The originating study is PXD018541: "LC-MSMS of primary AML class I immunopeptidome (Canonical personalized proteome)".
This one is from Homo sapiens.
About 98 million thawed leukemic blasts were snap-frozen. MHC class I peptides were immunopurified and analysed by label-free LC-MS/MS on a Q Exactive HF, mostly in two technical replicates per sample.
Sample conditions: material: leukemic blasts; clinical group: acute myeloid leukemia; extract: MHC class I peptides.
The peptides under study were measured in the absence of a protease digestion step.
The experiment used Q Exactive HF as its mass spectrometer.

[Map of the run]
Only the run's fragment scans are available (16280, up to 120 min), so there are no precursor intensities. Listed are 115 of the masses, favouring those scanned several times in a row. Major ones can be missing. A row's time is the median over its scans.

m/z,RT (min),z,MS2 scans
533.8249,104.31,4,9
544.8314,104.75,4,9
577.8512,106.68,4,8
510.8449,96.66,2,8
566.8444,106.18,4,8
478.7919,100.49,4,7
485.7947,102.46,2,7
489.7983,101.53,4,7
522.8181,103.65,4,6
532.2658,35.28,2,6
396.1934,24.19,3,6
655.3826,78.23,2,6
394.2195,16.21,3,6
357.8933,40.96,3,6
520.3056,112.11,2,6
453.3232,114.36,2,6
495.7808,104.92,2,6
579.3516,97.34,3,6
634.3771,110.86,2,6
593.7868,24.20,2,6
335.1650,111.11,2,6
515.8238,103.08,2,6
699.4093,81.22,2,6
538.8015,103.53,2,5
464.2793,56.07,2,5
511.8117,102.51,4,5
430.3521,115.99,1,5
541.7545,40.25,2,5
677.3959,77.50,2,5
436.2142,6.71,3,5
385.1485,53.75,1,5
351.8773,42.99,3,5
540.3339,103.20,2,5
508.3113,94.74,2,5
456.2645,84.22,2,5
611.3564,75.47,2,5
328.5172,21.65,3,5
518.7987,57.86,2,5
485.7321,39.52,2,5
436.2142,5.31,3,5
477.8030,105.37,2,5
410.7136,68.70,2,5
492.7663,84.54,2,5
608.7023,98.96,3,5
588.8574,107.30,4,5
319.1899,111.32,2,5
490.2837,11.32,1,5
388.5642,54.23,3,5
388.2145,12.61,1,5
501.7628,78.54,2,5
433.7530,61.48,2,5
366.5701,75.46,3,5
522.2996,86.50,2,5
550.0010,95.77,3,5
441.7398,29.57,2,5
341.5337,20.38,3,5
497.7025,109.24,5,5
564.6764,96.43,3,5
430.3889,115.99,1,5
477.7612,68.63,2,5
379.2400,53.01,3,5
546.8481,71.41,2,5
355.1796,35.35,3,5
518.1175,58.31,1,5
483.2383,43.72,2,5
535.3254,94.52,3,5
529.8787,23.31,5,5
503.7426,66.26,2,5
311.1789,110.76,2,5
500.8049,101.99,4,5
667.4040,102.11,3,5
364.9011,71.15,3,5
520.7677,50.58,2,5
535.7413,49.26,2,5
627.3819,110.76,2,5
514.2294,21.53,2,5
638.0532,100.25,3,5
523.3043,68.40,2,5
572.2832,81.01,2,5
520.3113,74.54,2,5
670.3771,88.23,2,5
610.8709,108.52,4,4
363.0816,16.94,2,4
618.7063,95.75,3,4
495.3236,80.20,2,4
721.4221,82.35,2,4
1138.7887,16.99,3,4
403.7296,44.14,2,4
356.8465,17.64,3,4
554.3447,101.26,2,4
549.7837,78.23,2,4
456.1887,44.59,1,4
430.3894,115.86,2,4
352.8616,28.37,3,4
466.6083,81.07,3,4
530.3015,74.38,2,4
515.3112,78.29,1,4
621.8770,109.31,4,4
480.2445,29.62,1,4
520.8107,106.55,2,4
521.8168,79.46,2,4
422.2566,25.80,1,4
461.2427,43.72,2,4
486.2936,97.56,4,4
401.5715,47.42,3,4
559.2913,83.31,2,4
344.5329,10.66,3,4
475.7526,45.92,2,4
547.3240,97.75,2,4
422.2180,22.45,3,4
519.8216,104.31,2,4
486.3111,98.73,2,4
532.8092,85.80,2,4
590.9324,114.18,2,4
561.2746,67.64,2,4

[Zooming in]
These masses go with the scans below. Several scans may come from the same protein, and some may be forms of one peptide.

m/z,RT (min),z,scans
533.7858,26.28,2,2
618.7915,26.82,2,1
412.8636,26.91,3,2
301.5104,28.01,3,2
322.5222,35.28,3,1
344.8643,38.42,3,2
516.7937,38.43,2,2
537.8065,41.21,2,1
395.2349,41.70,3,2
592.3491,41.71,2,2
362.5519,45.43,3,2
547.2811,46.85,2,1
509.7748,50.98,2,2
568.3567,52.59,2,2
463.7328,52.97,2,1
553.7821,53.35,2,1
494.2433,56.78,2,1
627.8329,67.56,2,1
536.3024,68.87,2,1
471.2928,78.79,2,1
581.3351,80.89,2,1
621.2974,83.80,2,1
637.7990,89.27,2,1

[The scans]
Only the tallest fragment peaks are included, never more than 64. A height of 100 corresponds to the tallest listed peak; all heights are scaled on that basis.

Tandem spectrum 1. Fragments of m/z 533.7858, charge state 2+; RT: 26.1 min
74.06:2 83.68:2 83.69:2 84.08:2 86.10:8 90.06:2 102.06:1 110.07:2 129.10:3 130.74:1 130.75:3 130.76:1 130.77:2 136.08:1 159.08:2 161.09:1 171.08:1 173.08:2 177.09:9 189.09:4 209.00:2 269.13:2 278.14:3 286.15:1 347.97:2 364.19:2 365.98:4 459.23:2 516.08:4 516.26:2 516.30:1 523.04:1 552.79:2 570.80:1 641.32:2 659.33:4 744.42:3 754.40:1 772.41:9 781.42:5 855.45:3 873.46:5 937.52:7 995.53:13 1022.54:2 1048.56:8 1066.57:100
Peptide: ERYRAITSA, 99%
Annotation: 90.06 y1+, 177.09 y2+, 278.14 y3+, 781.42 y7+, 937.52 y8+, 286.15 b2+, 159.08 y2-H2O+, 269.13 b2-NH3+, 659.33 b5-NH3+, 772.41 b6-NH3+, 873.46 b7-NH3+, 102.06 a1+, 1066.57 precursor+, 74.06 imm T, 86.10 imm L/I, 136.08 imm Y

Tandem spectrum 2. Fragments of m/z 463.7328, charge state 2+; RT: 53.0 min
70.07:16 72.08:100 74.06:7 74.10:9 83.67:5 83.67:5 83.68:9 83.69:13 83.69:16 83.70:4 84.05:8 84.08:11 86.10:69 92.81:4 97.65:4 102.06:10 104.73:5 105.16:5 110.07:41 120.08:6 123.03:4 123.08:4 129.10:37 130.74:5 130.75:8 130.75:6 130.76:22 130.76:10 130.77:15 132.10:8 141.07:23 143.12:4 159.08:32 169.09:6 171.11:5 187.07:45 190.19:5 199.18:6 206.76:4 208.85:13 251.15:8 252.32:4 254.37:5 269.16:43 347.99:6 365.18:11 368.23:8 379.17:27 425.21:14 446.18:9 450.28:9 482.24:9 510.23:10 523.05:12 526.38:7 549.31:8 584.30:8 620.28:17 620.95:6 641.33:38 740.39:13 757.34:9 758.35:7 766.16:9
Peptide: GEVGSEVHL, 99%
Annotation: 132.10 y1+, 269.16 y2+, 368.23 y3+, 584.30 y5+, 641.33 y6+, 740.39 y7+, 187.07 b2+, 251.15 y2-H2O+, 159.08 a2+, 72.08 imm V, 84.05 imm E-H2O, 86.10 imm L/I, 102.06 imm E, 110.07 imm H

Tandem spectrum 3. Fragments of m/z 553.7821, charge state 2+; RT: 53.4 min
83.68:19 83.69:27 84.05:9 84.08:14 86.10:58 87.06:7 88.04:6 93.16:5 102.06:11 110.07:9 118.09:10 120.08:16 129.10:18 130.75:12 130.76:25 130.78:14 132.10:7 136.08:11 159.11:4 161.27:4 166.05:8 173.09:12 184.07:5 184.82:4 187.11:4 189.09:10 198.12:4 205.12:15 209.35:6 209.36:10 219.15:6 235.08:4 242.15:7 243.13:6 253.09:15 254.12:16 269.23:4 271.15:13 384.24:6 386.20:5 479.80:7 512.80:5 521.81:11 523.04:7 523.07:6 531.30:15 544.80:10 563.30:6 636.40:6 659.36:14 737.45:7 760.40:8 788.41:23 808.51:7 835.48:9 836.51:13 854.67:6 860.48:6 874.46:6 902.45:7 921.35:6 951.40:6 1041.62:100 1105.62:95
Peptide: NRLFQENSV, 99%
Annotation: 118.09 y1+, 205.12 y2+, 271.15 b2+, 384.24 b3+, 531.30 b4+, 659.36 b5+, 788.41 b6+, 902.45 b7+, 187.11 y2-H2O+, 254.12 b2-NH3+, 386.20 b6-NH3++, 87.06 a1+, 84.05 imm E-H2O, 86.10 imm L/I, 102.06 imm E, 120.08 imm F

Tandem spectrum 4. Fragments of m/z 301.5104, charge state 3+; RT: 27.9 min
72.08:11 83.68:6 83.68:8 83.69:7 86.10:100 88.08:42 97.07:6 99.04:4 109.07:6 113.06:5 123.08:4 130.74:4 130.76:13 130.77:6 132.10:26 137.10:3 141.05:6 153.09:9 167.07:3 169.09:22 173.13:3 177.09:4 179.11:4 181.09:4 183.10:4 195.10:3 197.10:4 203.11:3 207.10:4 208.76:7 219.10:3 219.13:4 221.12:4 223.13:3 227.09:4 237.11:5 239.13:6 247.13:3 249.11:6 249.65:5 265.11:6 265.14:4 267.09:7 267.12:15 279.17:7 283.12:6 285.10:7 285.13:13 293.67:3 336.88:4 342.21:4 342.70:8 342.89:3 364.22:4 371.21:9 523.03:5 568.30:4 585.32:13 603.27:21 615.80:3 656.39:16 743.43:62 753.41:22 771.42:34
Peptide: GRAGRSVSL, 98%
Annotation: 132.10 y1+, 219.13 y2+, 249.65 b5++, 585.32 b6+, 342.70 b7++, 771.42 b8+, 197.10 b2-NH3+, 568.30 b6-NH3+, 753.41 b8-H2O+, 743.43 a8+, 72.08 imm V, 86.10 imm L/I

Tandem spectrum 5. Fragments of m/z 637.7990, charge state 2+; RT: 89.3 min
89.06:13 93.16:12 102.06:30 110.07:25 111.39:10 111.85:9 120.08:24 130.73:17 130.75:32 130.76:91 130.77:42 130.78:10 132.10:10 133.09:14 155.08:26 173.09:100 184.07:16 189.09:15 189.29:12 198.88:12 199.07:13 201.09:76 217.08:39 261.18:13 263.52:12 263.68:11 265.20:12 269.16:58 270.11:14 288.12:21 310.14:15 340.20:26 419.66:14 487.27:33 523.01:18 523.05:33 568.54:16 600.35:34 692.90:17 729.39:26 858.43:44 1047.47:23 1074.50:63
Peptide: AESEEEIFAHL, 99%
Annotation: 132.10 y1+, 269.16 y2+, 340.20 y3+, 487.27 y4+, 600.35 y5+, 729.39 y6+, 858.43 y7+, 1074.50 y9+, 201.09 b2+, 288.12 b3+, 270.11 b3-H2O+, 173.09 a2+, 189.09 int ES-CO, 199.07 int ES-H2O, 217.08 int ES, 102.06 imm E, 110.07 imm H, 120.08 imm F

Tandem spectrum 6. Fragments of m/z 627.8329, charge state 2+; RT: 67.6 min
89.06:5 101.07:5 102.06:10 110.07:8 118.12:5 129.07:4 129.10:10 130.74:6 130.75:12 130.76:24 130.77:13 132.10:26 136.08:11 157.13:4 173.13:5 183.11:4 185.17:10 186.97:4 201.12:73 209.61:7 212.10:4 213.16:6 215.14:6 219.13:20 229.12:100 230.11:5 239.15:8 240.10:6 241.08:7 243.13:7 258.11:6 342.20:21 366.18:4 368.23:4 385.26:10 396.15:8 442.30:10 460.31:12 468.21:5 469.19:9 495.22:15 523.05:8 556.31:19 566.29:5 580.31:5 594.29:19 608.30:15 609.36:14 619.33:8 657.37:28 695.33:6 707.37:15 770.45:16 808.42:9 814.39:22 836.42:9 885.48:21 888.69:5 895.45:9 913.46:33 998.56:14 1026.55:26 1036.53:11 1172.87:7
Peptide: VEIVEEHVTSL, 99%
Annotation: 132.10 y1+, 219.13 y2+, 556.31 y5+, 814.39 y7+, 913.46 y8+, 1026.55 y9+, 229.12 b2+, 342.20 b3+, 836.42 b7+, 1036.53 b9+, 895.45 y8-H2O+, 201.12 a2+, 808.42 a7+, 185.17 int IV-CO, 213.16 int IV, 215.14 int EI-CO, 243.13 int EI, 366.18 int EHV, 396.15 int EEH, 495.22 int VEEH, 102.06 imm E, 110.07 imm H

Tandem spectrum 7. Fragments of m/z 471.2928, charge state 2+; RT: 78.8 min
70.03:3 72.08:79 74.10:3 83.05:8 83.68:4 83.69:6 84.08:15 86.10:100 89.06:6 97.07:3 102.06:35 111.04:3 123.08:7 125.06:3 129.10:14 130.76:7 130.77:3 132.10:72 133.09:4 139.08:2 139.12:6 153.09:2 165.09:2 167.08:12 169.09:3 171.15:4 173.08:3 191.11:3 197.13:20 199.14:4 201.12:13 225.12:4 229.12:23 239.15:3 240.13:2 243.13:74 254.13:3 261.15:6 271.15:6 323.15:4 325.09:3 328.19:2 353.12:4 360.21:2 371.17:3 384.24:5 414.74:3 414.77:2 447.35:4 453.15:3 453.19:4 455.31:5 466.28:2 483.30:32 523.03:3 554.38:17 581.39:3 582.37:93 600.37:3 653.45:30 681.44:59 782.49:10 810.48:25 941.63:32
Peptide: NRLVVVEL, 99%
Annotation: 132.10 y1+, 261.15 y2+, 360.21 y3+, 271.15 b2+, 384.24 b3+, 483.30 b4+, 582.37 b5+, 681.44 b6+, 810.48 b7+, 243.13 y2-H2O+, 254.13 b2-NH3+, 466.28 b4-NH3+, 455.31 a4+, 554.38 a5+, 653.45 a6+, 782.49 a7+, 171.15 int VV-CO, 199.14 int VV, 201.12 int VE-CO, 229.12 int VE, 328.19 int VVE, 72.08 imm V, 86.10 imm L/I, 102.06 imm E

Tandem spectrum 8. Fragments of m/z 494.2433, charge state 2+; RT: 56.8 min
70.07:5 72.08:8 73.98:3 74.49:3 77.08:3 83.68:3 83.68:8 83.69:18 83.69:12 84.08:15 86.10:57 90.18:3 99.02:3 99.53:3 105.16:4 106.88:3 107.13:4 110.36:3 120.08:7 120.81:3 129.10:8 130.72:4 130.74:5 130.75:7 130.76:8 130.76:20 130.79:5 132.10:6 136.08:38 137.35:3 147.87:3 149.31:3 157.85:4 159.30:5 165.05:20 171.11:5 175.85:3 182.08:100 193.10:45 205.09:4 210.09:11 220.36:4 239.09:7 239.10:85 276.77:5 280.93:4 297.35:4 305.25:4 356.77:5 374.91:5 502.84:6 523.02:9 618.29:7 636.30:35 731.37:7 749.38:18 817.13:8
Peptide: KTDGSFIGY, 90%
Annotation: 182.08 y1+, 239.10 y2+, 636.30 b6+, 749.38 b7+, 618.29 b6-H2O+, 731.37 b7-H2O+, 171.11 int IG, 84.08 imm K-NH3, 86.10 imm L/I, 120.08 imm F, 136.08 imm Y

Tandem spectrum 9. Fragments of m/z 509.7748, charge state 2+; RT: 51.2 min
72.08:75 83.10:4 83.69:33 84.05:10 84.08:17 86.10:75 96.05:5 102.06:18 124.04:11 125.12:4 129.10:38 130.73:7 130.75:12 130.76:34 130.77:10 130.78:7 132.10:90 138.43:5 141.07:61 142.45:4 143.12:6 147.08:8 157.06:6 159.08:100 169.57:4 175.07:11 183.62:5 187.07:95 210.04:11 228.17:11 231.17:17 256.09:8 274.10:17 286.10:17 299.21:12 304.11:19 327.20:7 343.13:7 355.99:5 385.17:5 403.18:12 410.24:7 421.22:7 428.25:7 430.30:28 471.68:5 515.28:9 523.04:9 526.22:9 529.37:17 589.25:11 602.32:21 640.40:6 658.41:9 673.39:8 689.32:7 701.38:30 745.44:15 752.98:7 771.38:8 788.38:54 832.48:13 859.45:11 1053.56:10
Peptide: GESSEVKAVL, 99%
Annotation: 132.10 y1+, 231.17 y2+, 430.30 y4+, 529.37 y5+, 658.41 y6+, 745.44 y7+, 832.48 y8+, 187.07 b2+, 274.10 b3+, 589.25 b6+, 788.38 b8+, 640.40 y6-H2O+, 256.09 b3-H2O+, 343.13 b4-H2O+, 159.08 a2+, 147.08 int SS-CO, 157.06 int SS-H2O, 175.07 int SS, 228.17 int VK, 286.10 int ESS-H2O, 299.21 int VKA, 304.11 int ESS, 403.18 int SSEV, 428.25 int EVKA, 72.08 imm V, 84.05 imm E-H2O, 84.08 imm K-NH3, 86.10 imm L/I, 102.06 imm E

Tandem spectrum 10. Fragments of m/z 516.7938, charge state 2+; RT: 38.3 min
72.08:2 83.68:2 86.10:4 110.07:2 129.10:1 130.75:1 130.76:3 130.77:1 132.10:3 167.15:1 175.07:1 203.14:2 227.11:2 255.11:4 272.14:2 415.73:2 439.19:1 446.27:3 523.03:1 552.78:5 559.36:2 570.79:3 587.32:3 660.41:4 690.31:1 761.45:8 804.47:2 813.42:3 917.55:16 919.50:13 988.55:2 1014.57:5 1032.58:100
Peptide: DRTTISRAL, 99%
Annotation: 132.10 y1+, 203.14 y2+, 446.27 y4+, 559.36 y5+, 660.41 y6+, 761.45 y7+, 917.55 y8+, 272.14 b2+, 587.32 b5+, 415.73 b7++, 255.11 b2-NH3+, 813.42 b7-NH3+, 1032.58 precursor+, 86.10 imm L/I

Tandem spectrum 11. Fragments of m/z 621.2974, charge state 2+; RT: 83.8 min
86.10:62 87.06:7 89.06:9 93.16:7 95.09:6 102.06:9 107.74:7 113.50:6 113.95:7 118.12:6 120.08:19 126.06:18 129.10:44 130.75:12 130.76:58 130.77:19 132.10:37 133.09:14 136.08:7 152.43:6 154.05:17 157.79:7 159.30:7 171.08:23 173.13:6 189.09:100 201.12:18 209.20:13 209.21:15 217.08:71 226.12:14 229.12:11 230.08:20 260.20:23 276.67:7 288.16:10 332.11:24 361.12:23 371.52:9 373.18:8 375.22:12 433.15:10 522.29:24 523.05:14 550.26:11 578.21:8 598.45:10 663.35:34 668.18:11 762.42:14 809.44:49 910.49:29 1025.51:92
Peptide: SEDTSSLFDKL, 99%
Annotation: 132.10 y1+, 260.20 y2+, 375.22 y3+, 522.29 y4+, 809.44 y7+, 910.49 y8+, 1025.51 y9+, 217.08 b2+, 332.11 b3+, 433.15 b4+, 189.09 a2+, 173.13 int SL-CO, 201.12 int SL, 288.16 int SSL, 86.10 imm L/I, 102.06 imm E, 120.08 imm F

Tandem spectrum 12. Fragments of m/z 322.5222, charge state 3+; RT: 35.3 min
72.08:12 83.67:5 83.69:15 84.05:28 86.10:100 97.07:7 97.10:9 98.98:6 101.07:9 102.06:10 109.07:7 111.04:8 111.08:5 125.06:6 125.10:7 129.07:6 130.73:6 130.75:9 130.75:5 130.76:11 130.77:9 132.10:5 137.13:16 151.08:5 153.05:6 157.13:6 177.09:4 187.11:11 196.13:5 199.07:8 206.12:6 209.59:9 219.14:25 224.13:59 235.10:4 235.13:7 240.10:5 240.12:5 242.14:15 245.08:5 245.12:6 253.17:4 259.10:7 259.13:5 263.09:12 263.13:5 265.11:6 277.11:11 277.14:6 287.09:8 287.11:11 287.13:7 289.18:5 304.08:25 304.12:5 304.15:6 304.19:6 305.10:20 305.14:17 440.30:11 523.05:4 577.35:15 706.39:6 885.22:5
Peptide: LRAVHEQL, 95%
Annotation: 132.10 y1+, 440.30 b4+, 577.35 b5+, 289.18 b5++, 706.39 b6+, 253.17 b2-NH3+, 72.08 imm V, 84.05 imm E-H2O, 86.10 imm L/I, 101.07 imm Q, 102.06 imm E

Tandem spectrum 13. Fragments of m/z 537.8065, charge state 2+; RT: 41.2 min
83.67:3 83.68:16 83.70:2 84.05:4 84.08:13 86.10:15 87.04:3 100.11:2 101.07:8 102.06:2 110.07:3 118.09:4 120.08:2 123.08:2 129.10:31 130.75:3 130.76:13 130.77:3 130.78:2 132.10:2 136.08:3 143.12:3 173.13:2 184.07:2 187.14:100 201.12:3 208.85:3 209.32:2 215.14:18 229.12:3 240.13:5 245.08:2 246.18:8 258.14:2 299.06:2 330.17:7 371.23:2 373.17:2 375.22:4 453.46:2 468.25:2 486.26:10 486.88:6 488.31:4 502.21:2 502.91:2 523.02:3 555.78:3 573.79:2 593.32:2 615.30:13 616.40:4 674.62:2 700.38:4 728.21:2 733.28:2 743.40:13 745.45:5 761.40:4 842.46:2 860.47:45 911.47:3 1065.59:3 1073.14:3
Peptide: TLDEKIEKV, 99%
Annotation: 118.09 y1+, 246.18 y2+, 375.22 y3+, 488.31 y4+, 616.40 y5+, 745.45 y6+, 860.47 y7+, 215.14 b2+, 330.17 b3+, 700.38 b6+, 842.46 y7-H2O+, 187.14 a2+, 201.12 int LD-CO, 229.12 int LD, 240.13 int EK-H2O, 245.08 int DE, 258.14 int EK, 371.23 int EKI, 373.17 int DEK, 486.26 int LDEK, 84.05 imm E-H2O, 84.08 imm K-NH3, 86.10 imm L/I, 102.06 imm E

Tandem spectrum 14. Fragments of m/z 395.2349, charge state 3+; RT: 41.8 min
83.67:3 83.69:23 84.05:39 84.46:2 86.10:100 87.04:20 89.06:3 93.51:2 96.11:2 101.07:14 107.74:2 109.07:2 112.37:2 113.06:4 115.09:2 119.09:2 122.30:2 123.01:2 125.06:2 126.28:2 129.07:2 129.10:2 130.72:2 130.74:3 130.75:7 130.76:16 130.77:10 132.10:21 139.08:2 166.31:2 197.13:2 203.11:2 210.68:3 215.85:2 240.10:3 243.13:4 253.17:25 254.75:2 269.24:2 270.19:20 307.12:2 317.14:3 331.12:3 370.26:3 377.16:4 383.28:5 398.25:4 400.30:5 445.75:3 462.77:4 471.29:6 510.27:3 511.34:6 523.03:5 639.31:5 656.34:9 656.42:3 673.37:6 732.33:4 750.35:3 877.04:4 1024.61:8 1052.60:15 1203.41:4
Peptide: LRIQQREQL, 99%
Annotation: 132.10 y1+, 673.37 y5+, 270.19 b2+, 383.28 b3+, 511.34 b4+, 398.25 b6++, 462.77 b7++, 1052.60 b8+, 243.13 y2-NH3+, 656.34 y5-NH3+, 253.17 b2-NH3+, 1024.61 a8+, 84.05 imm E-H2O, 86.10 imm L/I, 101.07 imm Q

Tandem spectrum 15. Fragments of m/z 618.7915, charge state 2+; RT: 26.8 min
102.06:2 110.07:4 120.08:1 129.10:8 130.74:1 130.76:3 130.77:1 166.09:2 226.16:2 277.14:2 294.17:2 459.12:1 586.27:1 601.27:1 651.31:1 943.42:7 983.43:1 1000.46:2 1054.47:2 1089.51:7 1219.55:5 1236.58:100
Peptide: HRYEREEAF, 99%
Annotation: 166.09 y1+, 651.31 y5+, 943.42 y7+, 294.17 b2+, 586.27 b4+, 1000.46 b7+, 277.14 b2-NH3+, 983.43 b7-NH3+, 1054.47 b8-NH3+, 1236.58 precursor+, 102.06 imm E, 110.07 imm H, 120.08 imm F

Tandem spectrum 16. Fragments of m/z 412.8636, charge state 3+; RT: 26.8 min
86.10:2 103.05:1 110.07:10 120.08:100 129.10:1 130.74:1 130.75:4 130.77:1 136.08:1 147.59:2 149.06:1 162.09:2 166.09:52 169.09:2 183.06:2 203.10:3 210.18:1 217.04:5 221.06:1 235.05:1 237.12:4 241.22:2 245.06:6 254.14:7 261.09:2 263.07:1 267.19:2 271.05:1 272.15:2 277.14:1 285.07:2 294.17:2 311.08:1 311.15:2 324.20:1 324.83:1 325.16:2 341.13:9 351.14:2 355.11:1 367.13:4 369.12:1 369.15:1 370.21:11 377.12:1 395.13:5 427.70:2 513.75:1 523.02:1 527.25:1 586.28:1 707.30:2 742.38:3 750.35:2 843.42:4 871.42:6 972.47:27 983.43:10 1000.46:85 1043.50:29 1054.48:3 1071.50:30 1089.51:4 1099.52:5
The same neutral mass as scan 15, at another charge and at about the same time. Shared peaks include scan 15's b2+, b4+, b7+ and y1+.
Peptide: HRYEREEAF, 99%
Annotation: 166.09 y1+, 237.12 y2+, 1099.52 y8+, 294.17 b2+, 147.59 b2++, 586.28 b4+, 742.38 b5+, 871.42 b6+, 1000.46 b7+, 1071.50 b8+, 277.14 b2-NH3+, 427.70 b6-NH3++, 983.43 b7-NH3+, 1054.48 b8-NH3+, 527.25 b8-H2O++, 843.42 a6+, 972.47 a7+, 1043.50 a8+, 110.07 imm H, 120.08 imm F, 136.08 imm Y

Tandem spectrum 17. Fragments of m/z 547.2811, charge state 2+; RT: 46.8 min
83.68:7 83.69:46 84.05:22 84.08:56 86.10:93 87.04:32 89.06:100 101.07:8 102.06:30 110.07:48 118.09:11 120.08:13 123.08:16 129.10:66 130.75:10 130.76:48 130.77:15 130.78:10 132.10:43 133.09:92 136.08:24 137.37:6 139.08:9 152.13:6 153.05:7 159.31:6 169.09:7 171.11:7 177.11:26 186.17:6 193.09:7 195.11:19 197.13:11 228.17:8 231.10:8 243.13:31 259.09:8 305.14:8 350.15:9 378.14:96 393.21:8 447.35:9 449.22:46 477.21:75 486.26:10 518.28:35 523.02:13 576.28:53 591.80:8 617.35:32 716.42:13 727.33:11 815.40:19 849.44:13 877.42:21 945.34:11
Peptide: [Gln->pyro-Glu]-QEHVVKEEL, 98%
Annotation: 132.10 y1+, 518.28 y4+, 617.35 y5+, 716.42 y6+, 378.14 b3+, 477.21 b4+, 576.28 b5+, 243.13 y2-H2O+, 815.40 b7-H2O+, 84.05 a1+, 350.15 a3+, 449.22 a4+, 486.26 int VKEE, 84.08 imm K-NH3, 86.10 imm L/I, 101.07 imm Q, 102.06 imm E, 110.07 imm H

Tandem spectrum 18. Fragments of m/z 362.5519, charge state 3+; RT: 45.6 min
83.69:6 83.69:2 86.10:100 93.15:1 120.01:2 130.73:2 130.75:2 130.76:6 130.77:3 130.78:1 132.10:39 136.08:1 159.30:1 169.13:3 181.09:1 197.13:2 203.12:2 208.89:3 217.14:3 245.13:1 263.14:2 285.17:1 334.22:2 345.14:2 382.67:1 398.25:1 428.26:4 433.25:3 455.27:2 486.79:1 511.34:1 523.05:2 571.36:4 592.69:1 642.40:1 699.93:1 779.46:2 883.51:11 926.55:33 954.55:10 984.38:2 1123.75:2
Peptide: QRLIRESAL, 99%
Annotation: 132.10 y1+, 285.17 b2+, 398.25 b3+, 511.34 b4+, 334.22 b5++, 883.51 b7+, 954.55 b8+, 779.46 b6-NH3+, 433.25 b7-H2O++, 926.55 a8+, 86.10 imm L/I

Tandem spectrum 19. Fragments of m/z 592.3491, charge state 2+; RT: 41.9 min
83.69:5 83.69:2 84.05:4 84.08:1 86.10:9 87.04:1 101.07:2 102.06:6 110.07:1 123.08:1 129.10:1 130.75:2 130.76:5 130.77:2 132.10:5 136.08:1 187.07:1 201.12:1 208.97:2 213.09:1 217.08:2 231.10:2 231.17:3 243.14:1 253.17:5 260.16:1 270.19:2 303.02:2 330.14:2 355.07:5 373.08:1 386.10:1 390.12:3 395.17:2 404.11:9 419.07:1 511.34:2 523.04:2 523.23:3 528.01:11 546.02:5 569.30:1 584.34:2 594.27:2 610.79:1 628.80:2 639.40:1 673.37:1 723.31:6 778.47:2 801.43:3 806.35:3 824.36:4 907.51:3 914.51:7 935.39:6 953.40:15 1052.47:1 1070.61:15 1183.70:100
Same neutral mass as scan 14, at another charge and at about the same time. Recurring here: that scan's b2+, b4+, y1+ and y5+.
Peptide: LRIQQREQL, 99%
Annotation: 132.10 y1+, 260.16 y2+, 673.37 y5+, 801.43 y6+, 914.51 y7+, 1070.61 y8+, 270.19 b2+, 511.34 b4+, 639.40 b5+, 243.14 y2-NH3+, 253.17 b2-NH3+, 778.47 b6-NH3+, 907.51 b7-NH3+, 1183.70 precursor+, 84.05 imm E-H2O, 86.10 imm L/I, 101.07 imm Q, 102.06 imm E
Further peaks fit a co-eluting peptide: GEAHQAETEVL (2+, m/z 592.28): 187.07 b2+, 231.17 y2+, 395.17 b4+, 523.23 b5+, 594.27 b6+, 723.31 b7+, 824.36 b8+, 953.40 b9+, 1052.47 b10+

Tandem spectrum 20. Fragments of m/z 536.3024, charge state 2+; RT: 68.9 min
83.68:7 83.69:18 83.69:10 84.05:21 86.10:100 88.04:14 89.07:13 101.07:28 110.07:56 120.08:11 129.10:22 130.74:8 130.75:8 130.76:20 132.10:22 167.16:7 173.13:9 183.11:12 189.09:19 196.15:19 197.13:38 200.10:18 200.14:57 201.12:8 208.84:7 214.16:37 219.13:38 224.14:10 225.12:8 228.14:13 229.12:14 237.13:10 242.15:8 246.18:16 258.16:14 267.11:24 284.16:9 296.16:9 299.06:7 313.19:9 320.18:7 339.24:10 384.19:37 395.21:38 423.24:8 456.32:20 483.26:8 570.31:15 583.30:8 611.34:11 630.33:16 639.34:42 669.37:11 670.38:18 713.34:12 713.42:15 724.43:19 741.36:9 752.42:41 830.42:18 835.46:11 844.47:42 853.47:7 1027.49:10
Peptide: TRHPFLTSL, 99%
Annotation: 132.10 y1+, 219.13 y2+, 320.18 y3+, 258.16 b2+, 395.21 b3+, 639.34 b5+, 752.42 b6+, 853.47 b7+, 201.12 y2-H2O+, 835.46 b7-H2O+, 611.34 a5+, 724.43 a6+, 86.10 imm L/I, 110.07 imm H, 120.08 imm F

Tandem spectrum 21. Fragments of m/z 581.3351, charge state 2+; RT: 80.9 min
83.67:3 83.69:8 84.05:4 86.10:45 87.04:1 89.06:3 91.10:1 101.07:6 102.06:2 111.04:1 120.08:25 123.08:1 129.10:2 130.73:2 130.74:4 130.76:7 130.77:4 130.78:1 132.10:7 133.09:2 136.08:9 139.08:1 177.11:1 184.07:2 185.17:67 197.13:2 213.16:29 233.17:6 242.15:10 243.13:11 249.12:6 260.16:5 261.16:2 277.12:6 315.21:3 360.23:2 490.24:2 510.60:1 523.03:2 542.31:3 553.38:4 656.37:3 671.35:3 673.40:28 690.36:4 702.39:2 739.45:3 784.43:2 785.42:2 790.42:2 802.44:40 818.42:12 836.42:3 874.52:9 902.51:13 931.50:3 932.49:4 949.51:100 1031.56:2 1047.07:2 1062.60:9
Peptide: VLFEGRTVQL, 99%
Annotation: 132.10 y1+, 260.16 y2+, 673.40 y6+, 802.44 y7+, 949.51 y8+, 1062.60 y9+, 213.16 b2+, 360.23 b3+, 702.39 b6+, 902.51 b8+, 242.15 y2-H2O+, 243.13 y2-NH3+, 656.37 y6-NH3+, 784.43 y7-H2O+, 931.50 y8-H2O+, 932.49 y8-NH3+, 185.17 a2+, 874.52 a8+, 233.17 int LF-CO, 249.12 int FE-CO, 261.16 int LF, 277.12 int FE, 490.24 int FEGR, 84.05 imm E-H2O, 86.10 imm L/I, 101.07 imm Q, 102.06 imm E, 120.08 imm F

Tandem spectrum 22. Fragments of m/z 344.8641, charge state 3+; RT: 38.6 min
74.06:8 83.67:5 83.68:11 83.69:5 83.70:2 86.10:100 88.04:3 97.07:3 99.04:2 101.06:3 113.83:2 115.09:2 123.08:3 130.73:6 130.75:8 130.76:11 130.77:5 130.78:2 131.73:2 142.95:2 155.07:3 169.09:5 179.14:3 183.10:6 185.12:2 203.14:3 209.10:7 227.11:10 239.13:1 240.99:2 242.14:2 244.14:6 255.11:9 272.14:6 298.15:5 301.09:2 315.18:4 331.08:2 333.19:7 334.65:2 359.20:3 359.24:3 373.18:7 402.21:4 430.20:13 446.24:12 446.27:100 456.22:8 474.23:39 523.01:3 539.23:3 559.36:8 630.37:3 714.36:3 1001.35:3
The same neutral mass as scan 10, in a different charge state and at about the same time. Shared peaks include that scan's b2+, y2+, y4+ and y5+.
Peptide: DRTTISRAL, 99%
Annotation: 203.14 y2+, 359.24 y3+, 446.27 y4+, 559.36 y5+, 272.14 b2+, 373.18 b3+, 474.23 b4+, 255.11 b2-NH3+, 456.22 b4-H2O+, 88.04 a1+, 244.14 a2+, 446.24 a4+, 315.18 int SRA, 359.20 int RTT, 74.06 imm T, 86.10 imm L/I

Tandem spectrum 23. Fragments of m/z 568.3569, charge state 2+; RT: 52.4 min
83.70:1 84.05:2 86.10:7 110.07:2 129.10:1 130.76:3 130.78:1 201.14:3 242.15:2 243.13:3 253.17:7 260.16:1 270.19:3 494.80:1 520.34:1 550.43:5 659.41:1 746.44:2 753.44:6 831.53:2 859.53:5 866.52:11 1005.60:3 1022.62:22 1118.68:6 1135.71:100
Peptide: LRLHRSLQL, 99%
Annotation: 260.16 y2+, 753.44 y6+, 866.52 y7+, 1022.62 y8+, 270.19 b2+, 520.34 b4+, 242.15 y2-H2O+, 243.13 y2-NH3+, 1005.60 y8-NH3+, 253.17 b2-NH3+, 659.41 b5-NH3+, 746.44 b6-NH3+, 859.53 b7-NH3+, 1135.71 precursor+, 84.05 imm Q-NH3, 86.10 imm L/I, 110.07 imm H

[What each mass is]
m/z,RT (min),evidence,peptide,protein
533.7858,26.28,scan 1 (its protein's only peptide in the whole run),ERYRAITSA,RAB11B (or a close relative) (rests on one peptide)
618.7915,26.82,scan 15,HRYEREEAF,USP24
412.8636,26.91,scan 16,HRYEREEAF,USP24
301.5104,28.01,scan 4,GRAGRSVSL,DDX27
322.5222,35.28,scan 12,LRAVHEQL,BRD2
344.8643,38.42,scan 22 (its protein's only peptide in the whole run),DRTTISRAL,GOLGA2 (rests on one peptide)
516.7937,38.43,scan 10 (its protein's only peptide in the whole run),DRTTISRAL,GOLGA2 (rests on one peptide)
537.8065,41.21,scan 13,TLDEKIEKV,DDX27
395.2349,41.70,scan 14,LRIQQREQL,TRAF3IP3
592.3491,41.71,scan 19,LRIQQREQL,TRAF3IP3
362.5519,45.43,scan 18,QRLIRESAL,CLSPN
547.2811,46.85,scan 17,[Gln->pyro-Glu]-QEHVVKEEL,SUPT6H
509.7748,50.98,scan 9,GESSEVKAVL,DNTT
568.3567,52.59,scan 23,LRLHRSLQL,IER2
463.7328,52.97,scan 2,GEVGSEVHL,CLSPN
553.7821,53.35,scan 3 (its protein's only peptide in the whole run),NRLFQENSV,ATP6AP2 (rests on one peptide)
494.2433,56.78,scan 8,KTDGSFIGY,AKT3
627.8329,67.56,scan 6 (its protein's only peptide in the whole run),VEIVEEHVTSL,ZNF407 (rests on one peptide)
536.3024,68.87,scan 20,TRHPFLTSL,AKT3
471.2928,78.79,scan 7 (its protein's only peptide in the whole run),NRLVVVEL,HECTD1 (rests on one peptide)
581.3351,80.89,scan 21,VLFEGRTVQL,AGTPBP1
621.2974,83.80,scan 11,SEDTSSLFDKL,HIF1A
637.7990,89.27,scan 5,AESEEEIFAHL,DNTT

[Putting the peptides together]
- Scans 2 and 18: 2 peptides of Claspin (CLSPN, Q9HAW4). These scans cover residues 3-11 and 294-302 of its 1339 residues.
- Scans 4 and 13: 2 peptides of Probable ATP-dependent RNA helicase DDX27 (DDX27, Q96GQ7). These scans cover residues 85-93 and 527-535 of its 765 residues.
- Scans 5 and 9: 2 peptides of DNA nucleotidylexotransferase (DNTT, P04053). These scans cover residues 232-241 and 487-497 of its 509 residues.
- Scans 8 and 20: 2 peptides of RAC-gamma serine/threonine-protein kinase (AKT3, Q9Y243). These scans cover residues 30-38 and 203-211 of its 479 residues.